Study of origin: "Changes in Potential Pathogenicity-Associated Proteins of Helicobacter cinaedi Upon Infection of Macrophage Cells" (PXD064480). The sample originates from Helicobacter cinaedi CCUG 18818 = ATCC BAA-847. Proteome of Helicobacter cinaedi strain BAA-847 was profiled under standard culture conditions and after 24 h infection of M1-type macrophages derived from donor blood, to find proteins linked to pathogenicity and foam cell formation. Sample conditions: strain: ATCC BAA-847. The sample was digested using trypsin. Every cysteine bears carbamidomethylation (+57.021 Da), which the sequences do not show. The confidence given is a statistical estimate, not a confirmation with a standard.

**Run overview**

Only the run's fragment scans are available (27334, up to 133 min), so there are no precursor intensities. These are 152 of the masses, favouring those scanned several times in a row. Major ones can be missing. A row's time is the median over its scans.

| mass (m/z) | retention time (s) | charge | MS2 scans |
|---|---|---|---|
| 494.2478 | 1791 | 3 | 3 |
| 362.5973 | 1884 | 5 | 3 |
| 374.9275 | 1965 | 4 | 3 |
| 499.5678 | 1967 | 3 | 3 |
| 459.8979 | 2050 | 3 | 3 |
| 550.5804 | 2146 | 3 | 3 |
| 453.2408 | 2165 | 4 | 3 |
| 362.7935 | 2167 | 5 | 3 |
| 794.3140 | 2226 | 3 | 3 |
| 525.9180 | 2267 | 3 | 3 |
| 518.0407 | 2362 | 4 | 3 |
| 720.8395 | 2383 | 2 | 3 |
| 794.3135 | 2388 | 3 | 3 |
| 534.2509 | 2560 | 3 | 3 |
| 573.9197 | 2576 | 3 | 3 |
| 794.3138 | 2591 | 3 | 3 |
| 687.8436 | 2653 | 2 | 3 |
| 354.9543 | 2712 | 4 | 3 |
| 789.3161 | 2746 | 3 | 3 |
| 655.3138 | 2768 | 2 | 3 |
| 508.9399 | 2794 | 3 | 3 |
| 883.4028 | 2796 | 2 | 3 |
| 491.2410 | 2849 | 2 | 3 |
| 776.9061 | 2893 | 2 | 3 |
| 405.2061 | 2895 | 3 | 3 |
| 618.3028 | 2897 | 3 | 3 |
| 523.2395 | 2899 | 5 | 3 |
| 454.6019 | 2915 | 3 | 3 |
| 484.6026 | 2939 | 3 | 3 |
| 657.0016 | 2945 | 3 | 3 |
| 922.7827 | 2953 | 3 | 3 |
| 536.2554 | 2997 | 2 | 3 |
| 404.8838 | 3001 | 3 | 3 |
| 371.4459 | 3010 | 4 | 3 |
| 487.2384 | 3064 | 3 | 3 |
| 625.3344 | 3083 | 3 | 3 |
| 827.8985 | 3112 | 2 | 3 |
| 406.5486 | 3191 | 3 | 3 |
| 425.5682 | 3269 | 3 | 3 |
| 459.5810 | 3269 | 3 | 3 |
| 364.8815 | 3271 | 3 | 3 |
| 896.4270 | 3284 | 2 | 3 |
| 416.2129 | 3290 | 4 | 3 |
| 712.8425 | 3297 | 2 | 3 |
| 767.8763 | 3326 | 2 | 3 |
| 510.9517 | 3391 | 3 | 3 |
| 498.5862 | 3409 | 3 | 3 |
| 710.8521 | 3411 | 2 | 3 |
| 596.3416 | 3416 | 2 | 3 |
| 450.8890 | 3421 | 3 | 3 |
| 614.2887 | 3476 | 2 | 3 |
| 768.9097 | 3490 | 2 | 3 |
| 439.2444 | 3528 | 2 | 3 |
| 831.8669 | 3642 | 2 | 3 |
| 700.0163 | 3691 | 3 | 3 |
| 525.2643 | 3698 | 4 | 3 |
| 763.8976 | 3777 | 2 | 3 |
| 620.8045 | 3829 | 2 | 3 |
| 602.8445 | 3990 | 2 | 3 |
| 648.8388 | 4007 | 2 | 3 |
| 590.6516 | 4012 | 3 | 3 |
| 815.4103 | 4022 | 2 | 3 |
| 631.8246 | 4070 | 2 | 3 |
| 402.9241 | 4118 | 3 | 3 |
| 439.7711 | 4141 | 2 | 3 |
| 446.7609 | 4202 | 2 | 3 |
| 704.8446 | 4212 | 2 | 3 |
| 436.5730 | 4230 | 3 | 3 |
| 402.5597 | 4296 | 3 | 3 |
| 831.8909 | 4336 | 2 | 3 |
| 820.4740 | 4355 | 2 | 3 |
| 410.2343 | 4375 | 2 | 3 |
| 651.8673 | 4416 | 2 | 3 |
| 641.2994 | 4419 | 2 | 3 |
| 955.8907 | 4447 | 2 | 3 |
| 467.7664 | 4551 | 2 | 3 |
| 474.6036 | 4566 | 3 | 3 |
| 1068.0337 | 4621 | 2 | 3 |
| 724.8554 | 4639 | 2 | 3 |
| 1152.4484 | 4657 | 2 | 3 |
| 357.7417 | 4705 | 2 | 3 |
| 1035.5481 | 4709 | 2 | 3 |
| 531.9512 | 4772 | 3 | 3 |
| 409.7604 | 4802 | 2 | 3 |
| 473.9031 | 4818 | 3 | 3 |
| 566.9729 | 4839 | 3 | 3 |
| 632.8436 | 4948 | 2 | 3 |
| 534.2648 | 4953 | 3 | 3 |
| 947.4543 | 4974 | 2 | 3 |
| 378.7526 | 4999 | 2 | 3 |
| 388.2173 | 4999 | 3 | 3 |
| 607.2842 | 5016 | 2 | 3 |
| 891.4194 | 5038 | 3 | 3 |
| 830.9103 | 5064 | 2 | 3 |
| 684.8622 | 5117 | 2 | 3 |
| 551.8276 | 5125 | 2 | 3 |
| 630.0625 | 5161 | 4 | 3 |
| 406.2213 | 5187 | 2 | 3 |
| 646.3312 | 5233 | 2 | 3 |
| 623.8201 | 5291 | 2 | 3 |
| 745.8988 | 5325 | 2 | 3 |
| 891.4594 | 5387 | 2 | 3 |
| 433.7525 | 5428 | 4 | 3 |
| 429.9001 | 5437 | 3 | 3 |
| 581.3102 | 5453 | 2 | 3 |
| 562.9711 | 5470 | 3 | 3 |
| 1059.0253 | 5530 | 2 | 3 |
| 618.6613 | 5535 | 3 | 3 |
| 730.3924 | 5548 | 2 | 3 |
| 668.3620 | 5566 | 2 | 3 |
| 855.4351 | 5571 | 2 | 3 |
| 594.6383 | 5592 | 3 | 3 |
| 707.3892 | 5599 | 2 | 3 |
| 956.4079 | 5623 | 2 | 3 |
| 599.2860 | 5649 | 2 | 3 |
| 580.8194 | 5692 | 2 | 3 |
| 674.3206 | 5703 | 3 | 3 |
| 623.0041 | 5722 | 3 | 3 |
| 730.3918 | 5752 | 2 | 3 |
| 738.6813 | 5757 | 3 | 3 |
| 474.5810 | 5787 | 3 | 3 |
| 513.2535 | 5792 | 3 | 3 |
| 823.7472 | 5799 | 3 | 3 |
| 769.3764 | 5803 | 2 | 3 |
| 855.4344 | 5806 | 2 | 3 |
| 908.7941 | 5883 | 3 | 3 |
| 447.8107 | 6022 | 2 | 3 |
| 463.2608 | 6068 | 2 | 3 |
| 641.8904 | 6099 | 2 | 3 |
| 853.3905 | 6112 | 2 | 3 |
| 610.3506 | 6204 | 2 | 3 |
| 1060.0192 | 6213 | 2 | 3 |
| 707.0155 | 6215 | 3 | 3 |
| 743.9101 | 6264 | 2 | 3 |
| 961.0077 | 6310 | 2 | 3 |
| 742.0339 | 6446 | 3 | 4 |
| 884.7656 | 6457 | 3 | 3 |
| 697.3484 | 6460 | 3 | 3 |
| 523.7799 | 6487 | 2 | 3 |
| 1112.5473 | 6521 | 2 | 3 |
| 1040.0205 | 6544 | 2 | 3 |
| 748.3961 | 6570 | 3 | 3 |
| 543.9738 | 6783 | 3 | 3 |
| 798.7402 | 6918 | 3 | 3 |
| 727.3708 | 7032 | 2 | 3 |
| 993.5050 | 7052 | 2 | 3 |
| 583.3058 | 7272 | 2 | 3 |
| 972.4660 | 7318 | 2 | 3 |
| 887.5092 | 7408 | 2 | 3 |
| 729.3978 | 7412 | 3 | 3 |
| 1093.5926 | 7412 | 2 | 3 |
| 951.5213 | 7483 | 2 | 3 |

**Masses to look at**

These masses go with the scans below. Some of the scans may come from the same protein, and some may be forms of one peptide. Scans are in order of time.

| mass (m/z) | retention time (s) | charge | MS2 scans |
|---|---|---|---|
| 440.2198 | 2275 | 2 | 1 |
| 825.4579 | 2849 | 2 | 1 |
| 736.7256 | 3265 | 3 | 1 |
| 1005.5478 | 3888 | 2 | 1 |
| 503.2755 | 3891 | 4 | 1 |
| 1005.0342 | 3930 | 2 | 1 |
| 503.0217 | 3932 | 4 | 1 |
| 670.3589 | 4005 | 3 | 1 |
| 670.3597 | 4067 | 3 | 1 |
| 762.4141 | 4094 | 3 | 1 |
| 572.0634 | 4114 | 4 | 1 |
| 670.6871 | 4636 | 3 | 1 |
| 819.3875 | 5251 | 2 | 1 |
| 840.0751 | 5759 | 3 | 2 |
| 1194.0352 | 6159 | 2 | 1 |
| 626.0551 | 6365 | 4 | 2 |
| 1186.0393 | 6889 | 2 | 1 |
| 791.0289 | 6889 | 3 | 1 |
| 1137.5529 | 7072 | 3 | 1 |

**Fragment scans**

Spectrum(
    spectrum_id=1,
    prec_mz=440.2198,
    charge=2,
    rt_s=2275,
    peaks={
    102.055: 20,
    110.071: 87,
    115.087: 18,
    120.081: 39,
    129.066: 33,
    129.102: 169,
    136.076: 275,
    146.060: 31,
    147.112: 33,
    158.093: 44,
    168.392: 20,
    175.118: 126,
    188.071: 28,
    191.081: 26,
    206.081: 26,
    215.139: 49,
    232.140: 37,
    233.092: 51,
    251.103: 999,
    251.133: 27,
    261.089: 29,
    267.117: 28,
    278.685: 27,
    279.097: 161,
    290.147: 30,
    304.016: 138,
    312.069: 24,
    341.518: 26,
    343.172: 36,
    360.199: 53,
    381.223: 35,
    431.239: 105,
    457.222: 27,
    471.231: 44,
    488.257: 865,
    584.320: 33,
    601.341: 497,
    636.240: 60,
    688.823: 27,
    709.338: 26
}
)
Assignments: y1 +R (175.118); y2 +G (232.140); y3 +Q (360.199); y4 +A (431.239); y5 +G (488.257); y6 +L (601.341); b2 +DY (279.097); y1-NH3 (158.093); y3-NH3 (343.172); y5-NH3 (471.231); y6-NH3 (584.320); b2-H2O (261.089); a2 (251.103); GA internal (129.066); imm. Y (136.076)
Ranked matches:
* DYLGAQGR, probability 99%
From: Pyruvate flavodoxin oxidoreductase subunit beta (porB, A0AAI8ML96)

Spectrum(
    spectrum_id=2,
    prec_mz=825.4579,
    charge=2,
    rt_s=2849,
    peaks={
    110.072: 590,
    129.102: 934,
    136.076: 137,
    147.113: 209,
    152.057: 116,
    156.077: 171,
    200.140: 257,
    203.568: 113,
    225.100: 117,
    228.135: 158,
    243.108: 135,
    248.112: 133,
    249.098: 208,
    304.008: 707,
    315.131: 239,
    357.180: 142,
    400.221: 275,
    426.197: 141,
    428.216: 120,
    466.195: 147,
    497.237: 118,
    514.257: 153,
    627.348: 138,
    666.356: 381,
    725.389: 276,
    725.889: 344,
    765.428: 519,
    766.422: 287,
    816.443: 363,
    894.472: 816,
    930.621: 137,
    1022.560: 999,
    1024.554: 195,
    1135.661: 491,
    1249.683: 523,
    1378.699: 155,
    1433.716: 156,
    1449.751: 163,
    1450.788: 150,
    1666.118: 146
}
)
Assignments: nothing assigned
Ranked matches: unidentified

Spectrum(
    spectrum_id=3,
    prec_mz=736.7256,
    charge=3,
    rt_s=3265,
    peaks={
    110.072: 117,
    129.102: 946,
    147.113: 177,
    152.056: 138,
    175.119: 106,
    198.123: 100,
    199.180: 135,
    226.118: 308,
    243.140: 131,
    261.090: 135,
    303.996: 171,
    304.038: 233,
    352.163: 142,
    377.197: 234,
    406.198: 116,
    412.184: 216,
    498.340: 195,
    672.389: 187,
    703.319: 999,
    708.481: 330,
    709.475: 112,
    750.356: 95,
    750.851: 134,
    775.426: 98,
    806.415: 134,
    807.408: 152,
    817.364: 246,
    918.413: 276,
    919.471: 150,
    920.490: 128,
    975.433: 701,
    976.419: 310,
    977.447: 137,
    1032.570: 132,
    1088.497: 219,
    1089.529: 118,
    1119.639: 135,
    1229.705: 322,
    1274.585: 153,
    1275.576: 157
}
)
Assignments: nothing assigned
Ranked matches: unidentified

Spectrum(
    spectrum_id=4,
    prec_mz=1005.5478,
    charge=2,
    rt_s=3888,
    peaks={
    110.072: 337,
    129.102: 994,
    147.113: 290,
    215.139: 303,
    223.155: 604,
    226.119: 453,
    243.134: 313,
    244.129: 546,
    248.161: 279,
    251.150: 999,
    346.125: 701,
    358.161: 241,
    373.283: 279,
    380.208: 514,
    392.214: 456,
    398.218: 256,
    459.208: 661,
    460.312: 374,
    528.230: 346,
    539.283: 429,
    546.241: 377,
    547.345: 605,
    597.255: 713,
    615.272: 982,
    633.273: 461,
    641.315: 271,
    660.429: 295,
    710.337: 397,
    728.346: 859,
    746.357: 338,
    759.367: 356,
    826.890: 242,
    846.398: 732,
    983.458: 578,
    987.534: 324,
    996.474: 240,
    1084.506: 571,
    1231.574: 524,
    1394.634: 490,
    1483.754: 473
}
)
Assignments: y1 +K (147.113); y12 (1483.754); b2 +HL (251.150); b3 +F (398.218); y1-H2O (129.102); b3-H2O (380.208); a2 (223.155); imm. H (110.072)
Ranked matches:
* HLFKPENEHIITQFQK via the M+1 peak, probability 55%
* something unlisted, probability 45%
From: Pyruvate flavodoxin oxidoreductase subunit beta (porB, A0AAI8ML96), if the peptide is right

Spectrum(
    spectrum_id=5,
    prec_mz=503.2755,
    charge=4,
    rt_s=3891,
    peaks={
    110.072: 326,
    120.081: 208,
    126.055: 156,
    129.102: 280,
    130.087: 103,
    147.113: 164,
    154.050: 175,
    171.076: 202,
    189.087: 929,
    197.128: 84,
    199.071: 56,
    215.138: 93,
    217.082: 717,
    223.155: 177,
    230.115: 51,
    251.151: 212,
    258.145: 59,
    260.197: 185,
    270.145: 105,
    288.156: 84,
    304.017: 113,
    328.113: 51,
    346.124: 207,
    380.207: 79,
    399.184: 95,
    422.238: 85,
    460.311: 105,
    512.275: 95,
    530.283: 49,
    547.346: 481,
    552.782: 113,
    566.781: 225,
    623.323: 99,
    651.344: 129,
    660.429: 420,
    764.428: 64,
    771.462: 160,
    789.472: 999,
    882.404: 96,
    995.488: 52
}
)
Assignments: y1 +K (147.113); y3 +FQ (422.238); y5 +TQ (651.344); y6 +I (764.428); b2 +HL (251.151); b8 (995.488); b9++ +H (566.781); b10++ +I (623.323); y1-H2O (129.102); y1-NH3 (130.087); y2-NH3 (258.145); b3-H2O (380.207); a2 (223.155); imm. H (110.072); imm. F (120.081)
Ranked matches:
* HLFKPENEHIITQFQK via the M+1 peak, probability 90%
From: Pyruvate flavodoxin oxidoreductase subunit beta (porB, A0AAI8ML96)

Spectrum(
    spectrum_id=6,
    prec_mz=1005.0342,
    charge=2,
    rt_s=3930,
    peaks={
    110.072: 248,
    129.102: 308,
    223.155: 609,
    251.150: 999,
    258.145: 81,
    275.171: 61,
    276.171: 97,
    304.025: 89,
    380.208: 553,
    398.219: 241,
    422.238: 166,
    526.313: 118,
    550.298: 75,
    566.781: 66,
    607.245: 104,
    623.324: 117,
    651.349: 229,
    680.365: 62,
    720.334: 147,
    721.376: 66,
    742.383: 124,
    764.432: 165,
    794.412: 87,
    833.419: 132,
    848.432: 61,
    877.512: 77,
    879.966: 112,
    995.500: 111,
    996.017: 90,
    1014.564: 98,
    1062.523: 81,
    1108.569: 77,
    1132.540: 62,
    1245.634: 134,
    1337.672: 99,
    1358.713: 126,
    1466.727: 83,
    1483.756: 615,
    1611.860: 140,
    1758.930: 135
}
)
Assignments: y2 +QK (275.171); y3 +F (422.238); y4 +Q (550.298); y5 +T (651.349); y6 +I (764.432); y7 +I (877.512); y8 +H (1014.564); y12 (1483.756); y12++ (742.383); y13 +K (1611.860); y14 +F (1758.930); y14++ (879.966); b2 +HL (251.150); b3 +F (398.219); b4 +K (526.313); b8 (995.500); b9 +H (1132.540); b9++ (566.781); b10 +I (1245.634); b10++ (623.324); b11 +I (1358.713); b13++ +TQ (794.412); y1-H2O (129.102); y2-NH3 (258.145); y12-NH3 (1466.727); b3-H2O (380.208); b7-H2O (848.432); b12-H2O++ (721.376); a2 (223.155); precursor-H2O++ (996.017); FK internal (276.171); PENEH internal (607.245); PENEHI internal (720.334); imm. H (110.072)
Ranked matches:
* HLFKPENEHIITQFQK, probability 99%
From: Pyruvate flavodoxin oxidoreductase subunit beta (porB, A0AAI8ML96)

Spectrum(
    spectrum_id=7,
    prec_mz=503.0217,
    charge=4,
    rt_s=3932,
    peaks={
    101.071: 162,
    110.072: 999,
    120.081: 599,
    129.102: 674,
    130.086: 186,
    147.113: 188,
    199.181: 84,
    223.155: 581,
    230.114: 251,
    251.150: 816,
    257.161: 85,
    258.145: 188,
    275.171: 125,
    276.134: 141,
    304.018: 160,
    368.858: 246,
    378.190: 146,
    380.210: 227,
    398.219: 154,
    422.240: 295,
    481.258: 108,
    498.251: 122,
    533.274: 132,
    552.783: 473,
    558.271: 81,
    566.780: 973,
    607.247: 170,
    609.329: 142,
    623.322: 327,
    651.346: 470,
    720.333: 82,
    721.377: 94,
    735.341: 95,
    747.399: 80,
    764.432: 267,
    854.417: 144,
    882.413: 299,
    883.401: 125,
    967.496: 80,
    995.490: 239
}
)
Same neutral mass as scan 6, at another charge and at about the same time. Recurring here: that scan's b3, b8, b9++, b10++, y2, y3, y5 and y6.
Assignments: y1 +K (147.113); y2 +Q (275.171); y3 +F (422.240); y5 +TQ (651.346); y6 +I (764.432); b2 +HL (251.150); b3 +F (398.219); b8 (995.490); b8++ (498.251); b9++ +H (566.780); b9+++ (378.190); b10++ +I (623.322); y1-H2O (129.102); y1-NH3 (130.086); y2-H2O (257.161); y2-NH3 (258.145); y4-NH3 (533.274); y6-NH3 (747.399); b3-H2O (380.210); b9-NH3++ (558.271); b12-H2O++ (721.377); a2 (223.155); a8 (967.496); TQ internal (230.114); QF internal (276.134); PENEH internal (607.247); PENEHI internal (720.333); imm. Q (101.071); imm. H (110.072); imm. F (120.081)
Ranked matches:
* HLFKPENEHIITQFQK, probability 99%
From: Pyruvate flavodoxin oxidoreductase subunit beta (porB, A0AAI8ML96)

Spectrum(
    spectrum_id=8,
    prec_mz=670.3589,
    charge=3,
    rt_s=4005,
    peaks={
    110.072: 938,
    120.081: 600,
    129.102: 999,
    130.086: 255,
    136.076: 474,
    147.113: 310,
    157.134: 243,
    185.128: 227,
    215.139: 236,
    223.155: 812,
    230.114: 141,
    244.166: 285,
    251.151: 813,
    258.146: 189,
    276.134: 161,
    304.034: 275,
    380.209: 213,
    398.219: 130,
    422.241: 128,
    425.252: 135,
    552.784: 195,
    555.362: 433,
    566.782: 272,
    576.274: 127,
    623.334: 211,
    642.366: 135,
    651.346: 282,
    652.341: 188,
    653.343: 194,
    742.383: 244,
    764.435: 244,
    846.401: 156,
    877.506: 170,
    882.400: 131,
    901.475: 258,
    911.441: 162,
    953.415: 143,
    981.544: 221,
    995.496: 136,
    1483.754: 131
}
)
The same neutral mass as scan 6, at another charge. Shared peaks include that scan's b8, b9++, y3, y5, y6, y7, y12 and y12++.
Assignments: y1 +K (147.113); y3 +FQ (422.241); y5 +TQ (651.346); y6 +I (764.435); y7 +I (877.506); y12 (1483.754); y12++ (742.383); b2 +HL (251.151); b3 +F (398.219); b8 (995.496); b9++ +H (566.782); y1-H2O (129.102); y1-NH3 (130.086); y2-NH3 (258.146); b3-H2O (380.209); a2 (223.155); IT internal (215.139); TQ internal (230.114); QF internal (276.134); imm. H (110.072); imm. F (120.081)
Ranked matches:
* HLFKPENEHIITQFQK, probability 99%
From: Pyruvate flavodoxin oxidoreductase subunit beta (porB, A0AAI8ML96)

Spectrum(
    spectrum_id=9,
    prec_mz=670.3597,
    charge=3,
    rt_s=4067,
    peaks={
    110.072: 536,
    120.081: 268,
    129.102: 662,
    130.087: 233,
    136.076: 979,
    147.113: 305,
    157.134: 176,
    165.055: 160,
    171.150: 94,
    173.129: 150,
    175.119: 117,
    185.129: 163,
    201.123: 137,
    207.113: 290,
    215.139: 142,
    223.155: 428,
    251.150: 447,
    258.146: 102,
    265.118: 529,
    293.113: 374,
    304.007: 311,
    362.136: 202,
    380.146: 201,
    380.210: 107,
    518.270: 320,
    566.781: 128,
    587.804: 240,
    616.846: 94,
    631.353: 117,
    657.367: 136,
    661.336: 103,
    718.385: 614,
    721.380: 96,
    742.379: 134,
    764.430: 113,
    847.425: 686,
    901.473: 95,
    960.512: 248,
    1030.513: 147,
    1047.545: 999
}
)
Same neutral mass as scan 7, in a different charge state, but 2 min later. Shared peaks include scan 7's b2, b9++, y1 and y6.
Assignments: y1 +K (147.113); y6 (764.430); y12++ (742.379); b2 +HL (251.150); b9++ (566.781); y1-H2O (129.102); y1-NH3 (130.087); y2-NH3 (258.146); b3-H2O (380.210); b12-H2O++ (721.380); a2 (223.155); imm. H (110.072); imm. F (120.081)
Ranked matches:
* HLFKPENEHIITQFQK, probability 90%
From: Pyruvate flavodoxin oxidoreductase subunit beta (porB, A0AAI8ML96)
Probable second peptide in the scan: YESLESLSQGAR, charge 2, m/z 670.33; its peaks: y1 (175.119); b2 (293.113); b3 (380.146); y5 (518.270); y6 (631.353); y7 (718.385); y8 (847.425); y9 (960.512); y10 (1047.545)

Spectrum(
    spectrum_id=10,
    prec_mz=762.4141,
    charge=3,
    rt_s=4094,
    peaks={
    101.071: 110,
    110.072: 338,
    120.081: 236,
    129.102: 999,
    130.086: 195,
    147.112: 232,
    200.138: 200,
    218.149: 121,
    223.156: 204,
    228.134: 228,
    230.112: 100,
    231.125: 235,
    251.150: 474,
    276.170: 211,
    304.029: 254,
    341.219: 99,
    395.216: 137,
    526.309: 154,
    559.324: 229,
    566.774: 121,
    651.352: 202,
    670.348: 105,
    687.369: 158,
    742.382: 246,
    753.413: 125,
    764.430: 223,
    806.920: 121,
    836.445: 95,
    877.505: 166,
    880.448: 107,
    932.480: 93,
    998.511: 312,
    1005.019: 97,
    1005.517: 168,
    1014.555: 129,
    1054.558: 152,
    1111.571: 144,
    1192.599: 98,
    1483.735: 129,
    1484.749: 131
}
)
Assignments: y1 +K (147.112); y5 (651.352); y6 +I (764.430); y7 +I (877.505); y8 +H (1014.555); y12 (1483.735); y12++ (742.382); y16++ (1005.019); y16+++ (670.348); b2 +FK (276.170); b4 +HL (526.309); b16++ (1005.517); y1-H2O (129.102); y1-NH3 (130.086); b3-H2O (395.216); imm. Q (101.071); imm. H (110.072); imm. F (120.081); y12 iso1 (1484.749)
Ranked matches:
* FKHLFKPENEHIITQFQK via the M+1 peak, probability 99%
From: Pyruvate flavodoxin oxidoreductase subunit beta (porB, A0AAI8ML96)

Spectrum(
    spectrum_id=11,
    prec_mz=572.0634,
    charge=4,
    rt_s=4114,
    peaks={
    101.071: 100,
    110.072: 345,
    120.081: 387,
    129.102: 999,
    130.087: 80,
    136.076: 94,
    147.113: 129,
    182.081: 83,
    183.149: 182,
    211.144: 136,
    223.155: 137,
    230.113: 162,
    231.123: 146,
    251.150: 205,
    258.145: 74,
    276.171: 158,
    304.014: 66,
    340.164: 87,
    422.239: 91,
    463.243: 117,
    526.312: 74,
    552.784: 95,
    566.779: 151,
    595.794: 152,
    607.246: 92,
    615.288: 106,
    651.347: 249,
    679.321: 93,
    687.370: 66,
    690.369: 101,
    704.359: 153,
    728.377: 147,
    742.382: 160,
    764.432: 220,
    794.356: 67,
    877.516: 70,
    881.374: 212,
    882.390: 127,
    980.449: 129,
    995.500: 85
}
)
Assignments: y1 +K (147.113); y3 +FQ (422.239); y5 +TQ (651.347); y6 +I (764.432); y7 +I (877.516); y12++ (742.382); b2 +FK (276.171); b4 +HL (526.312); b11++ (704.359); y1-H2O (129.102); y1-NH3 (130.087); y2-NH3 (258.145); PENEH internal (607.246); imm. Q (101.071); imm. H (110.072); imm. F (120.081)
Ranked matches:
* FKHLFKPENEHIITQFQK via the M+1 peak, probability 90%
From: Pyruvate flavodoxin oxidoreductase subunit beta (porB, A0AAI8ML96)

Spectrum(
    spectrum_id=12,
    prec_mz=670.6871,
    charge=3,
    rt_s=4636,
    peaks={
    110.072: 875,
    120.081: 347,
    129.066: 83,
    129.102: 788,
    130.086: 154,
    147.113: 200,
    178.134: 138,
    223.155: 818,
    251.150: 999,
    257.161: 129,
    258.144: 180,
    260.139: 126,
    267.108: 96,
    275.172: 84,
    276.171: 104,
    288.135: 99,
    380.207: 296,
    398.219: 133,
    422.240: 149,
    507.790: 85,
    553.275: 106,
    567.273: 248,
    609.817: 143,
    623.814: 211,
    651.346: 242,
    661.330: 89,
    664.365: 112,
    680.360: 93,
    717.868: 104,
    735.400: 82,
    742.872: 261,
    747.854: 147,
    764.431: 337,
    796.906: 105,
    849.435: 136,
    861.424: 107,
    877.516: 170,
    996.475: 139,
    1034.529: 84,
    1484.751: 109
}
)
Relative to scan 7, this peptide measures about 0.98 Da heavier. The peaks in common include scan 7's b2, b3, y1, y2, y3, y5 and y6. Moved by the same mass, divided by the ion's charge: that scan's b8 to 996.475, b9++ to 567.273, b10++ to 623.814.
Assignments: y1 +K (147.113); y2 +Q (275.172); y3 +F (422.240); y5 +TQ (651.346); y6 +I (764.431); y7 +I (877.516); y8++ +H (507.790); y12 (1484.751); y12++ (742.872); b2 +HL (251.150); b3 +F (398.219); b8 (996.475); b9++ +H (567.273); b10++ +I (623.814); b11++ +I (680.360); y1-H2O (129.102); y1-NH3 (130.086); y2-H2O (257.161); y2-NH3 (258.144); b3-H2O (380.207); a2 (223.155); EH internal (267.108); FK internal (276.171); imm. H (110.072); imm. F (120.081)
Ranked matches:
* HLFKPEN(deam)EHIITQFQK, probability 95%
From: Pyruvate flavodoxin oxidoreductase subunit beta (porB, A0AAI8ML96)

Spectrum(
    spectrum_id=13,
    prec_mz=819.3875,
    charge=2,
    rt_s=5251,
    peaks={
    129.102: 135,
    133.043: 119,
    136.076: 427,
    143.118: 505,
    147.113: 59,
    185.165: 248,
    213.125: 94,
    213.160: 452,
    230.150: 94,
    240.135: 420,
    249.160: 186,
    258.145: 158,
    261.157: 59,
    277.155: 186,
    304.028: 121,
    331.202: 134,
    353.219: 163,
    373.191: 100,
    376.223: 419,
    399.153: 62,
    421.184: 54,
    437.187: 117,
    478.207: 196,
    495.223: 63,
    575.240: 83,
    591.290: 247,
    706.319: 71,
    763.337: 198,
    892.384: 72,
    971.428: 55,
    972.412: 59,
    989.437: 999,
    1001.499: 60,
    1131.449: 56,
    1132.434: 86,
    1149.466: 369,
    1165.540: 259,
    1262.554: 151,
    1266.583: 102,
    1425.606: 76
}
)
Assignments: y1 +K (147.113); y2 +N (261.157); y3 +C (421.184); y4 +G (478.207); y5 +L (591.290); y6 +D (706.319); y7 +G (763.337); y8 +E (892.384); y9 +P (989.437); y9++ (495.223); y10 +C (1149.466); y10++ (575.240); y11 +L (1262.554); y12 +Y (1425.606); b2 +VL (213.160); b3 +Y (376.223); y1-H2O (129.102); y9-H2O (971.428); y9-NH3 (972.412); y10-H2O (1131.449); y10-NH3 (1132.434); a2 (185.165); LY-CO internal (249.160); LY internal (277.155); PEGD internal (399.153); YLC internal (437.187); imm. C(cam) (133.043); imm. Y (136.076)
Ranked matches:
* VLYLCPEGDLGCNK, probability 99%
From: Uncharacterized protein (HCCG_02201, A0ABN0BDJ4)

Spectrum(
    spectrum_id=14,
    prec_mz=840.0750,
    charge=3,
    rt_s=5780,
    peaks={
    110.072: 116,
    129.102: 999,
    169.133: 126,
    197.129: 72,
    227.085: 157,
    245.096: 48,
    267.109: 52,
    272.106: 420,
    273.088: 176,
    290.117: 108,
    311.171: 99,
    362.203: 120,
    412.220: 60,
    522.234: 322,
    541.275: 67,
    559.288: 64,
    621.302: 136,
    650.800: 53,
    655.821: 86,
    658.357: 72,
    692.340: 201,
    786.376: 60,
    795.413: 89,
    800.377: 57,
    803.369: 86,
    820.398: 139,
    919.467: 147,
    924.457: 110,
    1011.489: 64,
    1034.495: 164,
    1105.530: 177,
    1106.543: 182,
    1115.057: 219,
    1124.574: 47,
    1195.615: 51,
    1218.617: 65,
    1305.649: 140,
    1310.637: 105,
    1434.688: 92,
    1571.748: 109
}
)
Assignments: nothing assigned
Ranked matches: no reliable match

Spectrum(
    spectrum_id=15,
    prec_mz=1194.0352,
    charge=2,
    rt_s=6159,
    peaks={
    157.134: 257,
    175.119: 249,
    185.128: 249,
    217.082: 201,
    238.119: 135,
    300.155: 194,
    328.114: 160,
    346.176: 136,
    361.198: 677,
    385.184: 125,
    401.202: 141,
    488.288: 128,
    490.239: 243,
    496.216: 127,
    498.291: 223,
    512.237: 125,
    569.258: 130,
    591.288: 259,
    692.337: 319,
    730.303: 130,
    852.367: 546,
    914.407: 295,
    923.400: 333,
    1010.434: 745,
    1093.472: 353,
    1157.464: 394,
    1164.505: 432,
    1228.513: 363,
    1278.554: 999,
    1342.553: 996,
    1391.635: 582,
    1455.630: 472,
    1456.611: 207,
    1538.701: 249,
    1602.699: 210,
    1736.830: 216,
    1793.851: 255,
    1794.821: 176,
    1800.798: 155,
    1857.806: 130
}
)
Assignments: y1 +R (175.119); y2 +W (361.198); y3 +E (490.239); y4 +T (591.288); y5 +T (692.337); y6 +C (852.367); y7 +A (923.400); y8 +S (1010.434); y9 +M(ox) (1157.464); y10 +A (1228.513); y11 +N (1342.553); y12 +I (1455.630); y13 +F (1602.699); y15 +PT (1800.798); y16 +G (1857.806); b2 +AI (185.128); b3 +D (300.155); b4 +T (401.202); y10-CH4SO (1164.505); y11-CH4SO (1278.554); y12-CH4SO (1391.635); y13-CH4SO (1538.701); y19-NH3++ (1093.472); b5-H2O (512.237); b6-H2O (569.258); a2 (157.134); DT internal (217.082); PTF internal (346.176)
Ranked matches:
* AIDTEGPTFINAM(ox)SACTTEWR, probability 99%
From: Pyruvate flavodoxin oxidoreductase subunit beta (porB, A0AAI8ML96)

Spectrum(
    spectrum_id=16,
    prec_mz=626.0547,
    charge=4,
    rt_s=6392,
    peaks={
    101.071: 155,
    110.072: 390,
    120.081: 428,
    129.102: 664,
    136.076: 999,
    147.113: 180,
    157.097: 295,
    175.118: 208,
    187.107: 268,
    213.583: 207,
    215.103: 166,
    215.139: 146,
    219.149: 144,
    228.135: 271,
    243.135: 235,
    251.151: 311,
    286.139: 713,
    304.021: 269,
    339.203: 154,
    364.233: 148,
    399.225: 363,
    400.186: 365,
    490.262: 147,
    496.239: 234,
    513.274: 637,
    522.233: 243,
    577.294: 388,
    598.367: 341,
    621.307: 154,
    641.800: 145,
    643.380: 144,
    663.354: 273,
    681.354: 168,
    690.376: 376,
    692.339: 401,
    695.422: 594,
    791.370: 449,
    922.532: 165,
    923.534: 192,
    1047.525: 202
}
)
Assignments: nothing assigned
Ranked matches: none found

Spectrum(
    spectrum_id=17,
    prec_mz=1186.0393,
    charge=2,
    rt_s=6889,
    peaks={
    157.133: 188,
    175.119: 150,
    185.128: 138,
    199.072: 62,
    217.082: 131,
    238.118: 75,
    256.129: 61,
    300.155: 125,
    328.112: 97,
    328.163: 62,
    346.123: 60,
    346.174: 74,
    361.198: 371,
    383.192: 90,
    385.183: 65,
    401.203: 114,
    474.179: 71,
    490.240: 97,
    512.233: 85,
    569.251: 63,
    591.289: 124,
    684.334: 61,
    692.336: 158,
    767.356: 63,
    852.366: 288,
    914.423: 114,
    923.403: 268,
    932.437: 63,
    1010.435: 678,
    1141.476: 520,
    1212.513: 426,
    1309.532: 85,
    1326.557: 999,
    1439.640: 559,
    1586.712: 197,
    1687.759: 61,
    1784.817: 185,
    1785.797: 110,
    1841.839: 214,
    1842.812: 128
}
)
Against scan 15, this peptide measures about 15.99 Da lighter. The peaks in common include scan 15's y1, y2, y3, y4, y5, y6, y7 and y8. Moved by the same mass: scan 15's y9 to 1141.476, y10 to 1212.513, y11 to 1326.557, y12 to 1439.640, y13 to 1586.712.
Assignments: y1 +R (175.119); y2 +W (361.198); y3 +E (490.240); y4 +T (591.289); y5 +T (692.336); y6 +C (852.366); y7 +A (923.403); y8 +S (1010.435); y9 +M (1141.476); y10 +A (1212.513); y11 +N (1326.557); y12 +I (1439.640); y13 +F (1586.712); y14 +T (1687.759); y15 +P (1784.817); y16 +G (1841.839); b2 +AI (185.128); b3 +D (300.155); b4 +T (401.203); b9 (932.437); y11-NH3 (1309.532); b4-H2O (383.192); b5-H2O (512.233); b6-H2O (569.251); b8-H2O (767.356); b9-H2O (914.423); a2 (157.133); DT-H2O internal (199.072); DT internal (217.082); GPT-H2O internal (238.118); GPT internal (256.129); DTE-H2O internal (328.112); PTF-H2O internal (328.163); DTE internal (346.123); PTF internal (346.174)
Ranked matches:
* AIDTEGPTFINAMSACTTEWR, probability 99%
From: Pyruvate flavodoxin oxidoreductase subunit beta (porB, A0AAI8ML96)

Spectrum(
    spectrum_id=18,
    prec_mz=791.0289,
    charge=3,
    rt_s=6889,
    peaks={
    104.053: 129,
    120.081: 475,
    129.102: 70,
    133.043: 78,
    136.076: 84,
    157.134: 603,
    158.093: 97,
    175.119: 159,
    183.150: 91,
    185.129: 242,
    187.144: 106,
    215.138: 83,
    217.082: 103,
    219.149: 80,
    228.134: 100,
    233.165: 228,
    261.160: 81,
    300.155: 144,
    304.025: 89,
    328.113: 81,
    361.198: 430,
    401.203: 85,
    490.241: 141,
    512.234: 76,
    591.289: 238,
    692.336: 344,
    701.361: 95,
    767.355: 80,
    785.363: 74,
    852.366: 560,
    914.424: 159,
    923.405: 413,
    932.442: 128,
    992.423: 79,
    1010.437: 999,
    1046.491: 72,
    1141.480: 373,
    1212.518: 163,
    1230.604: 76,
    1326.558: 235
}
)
Same neutral mass as scan 17, at another charge and at about the same time. The peaks in common include that scan's y4, y5, y6, y7, y8, y9, y10 and y11.
Assignments: y1 +R (175.119); y2 +W (361.198); y3 +E (490.241); y4 +T (591.289); y5 +T (692.336); y6 +C (852.366); y7 +A (923.405); y8 +S (1010.437); y9 +M (1141.480); y10 +A (1212.518); y11 +N (1326.558); b2 +AI (185.129); b3 +D (300.155); b4 +T (401.203); b8 (785.363); b9 +F (932.442); b12 +INA (1230.604); y1-NH3 (158.093); y8-H2O (992.423); b5-H2O (512.234); b8-H2O (767.355); b9-H2O (914.424); a2 (157.134); DT internal (217.082); IN internal (228.134); FI-CO internal (233.165); FI internal (261.160); imm. M (104.053); imm. F (120.081); imm. C(cam) (133.043)
Ranked matches:
* AIDTEGPTFINAMSACTTEWR, probability 99%
From: Pyruvate flavodoxin oxidoreductase subunit beta (porB, A0AAI8ML96)

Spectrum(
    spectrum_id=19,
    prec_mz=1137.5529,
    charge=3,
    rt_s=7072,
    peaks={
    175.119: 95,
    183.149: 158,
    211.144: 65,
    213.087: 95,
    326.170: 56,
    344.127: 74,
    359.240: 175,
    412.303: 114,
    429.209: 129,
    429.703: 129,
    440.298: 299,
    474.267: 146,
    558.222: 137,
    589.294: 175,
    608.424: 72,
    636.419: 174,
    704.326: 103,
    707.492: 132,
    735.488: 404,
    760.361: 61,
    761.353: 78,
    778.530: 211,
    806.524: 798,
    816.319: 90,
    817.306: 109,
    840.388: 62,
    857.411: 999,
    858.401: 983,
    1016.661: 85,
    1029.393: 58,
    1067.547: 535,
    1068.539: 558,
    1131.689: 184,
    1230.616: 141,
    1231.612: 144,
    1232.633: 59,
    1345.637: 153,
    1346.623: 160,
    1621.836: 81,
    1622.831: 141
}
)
Assignments: nothing assigned
Ranked matches: no confident match

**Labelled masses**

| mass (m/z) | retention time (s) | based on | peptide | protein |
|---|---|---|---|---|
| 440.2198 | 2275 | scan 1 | DYLGAQGR | porB |
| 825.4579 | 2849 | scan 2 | unassigned | - |
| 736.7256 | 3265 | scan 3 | unassigned | - |
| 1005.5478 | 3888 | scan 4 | HLFKPENEHIITQFQK via the M+1 peak (uncertain) | porB, if the peptide is right |
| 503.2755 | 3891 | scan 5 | HLFKPENEHIITQFQK via the M+1 peak | porB |
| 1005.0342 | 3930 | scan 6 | HLFKPENEHIITQFQK | porB |
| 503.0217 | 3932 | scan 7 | HLFKPENEHIITQFQK | porB |
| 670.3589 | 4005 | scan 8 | HLFKPENEHIITQFQK | porB |
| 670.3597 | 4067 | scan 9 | HLFKPENEHIITQFQK | porB |
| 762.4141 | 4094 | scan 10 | FKHLFKPENEHIITQFQK via the M+1 peak | porB |
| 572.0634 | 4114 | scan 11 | FKHLFKPENEHIITQFQK via the M+1 peak | porB |
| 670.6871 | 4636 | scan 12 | HLFKPEN(deam)EHIITQFQK | porB |
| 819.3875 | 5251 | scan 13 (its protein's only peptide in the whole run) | VLYLCPEGDLGCNK | Uncharacterized protein (A0ABN0BDJ4) (rests on one peptide) |
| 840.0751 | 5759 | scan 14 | unassigned | - |
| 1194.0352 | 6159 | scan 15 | AIDTEGPTFINAM(ox)SACTTEWR | porB |
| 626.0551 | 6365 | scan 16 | unassigned | - |
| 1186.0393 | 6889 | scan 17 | AIDTEGPTFINAMSACTTEWR | porB |
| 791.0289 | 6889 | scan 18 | AIDTEGPTFINAMSACTTEWR | porB |
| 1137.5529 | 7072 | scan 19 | unassigned | - |

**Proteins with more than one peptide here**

- Scans 1, 5, 6, 7, 8, 9, 10, 11, 12, 15, 17 and 18: 4 peptides of Pyruvate flavodoxin oxidoreductase subunit beta (porB, A0AAI8ML96). These scans cover residues 208-228 and 272-297 of its 315 residues. Scan 4 may belong here too.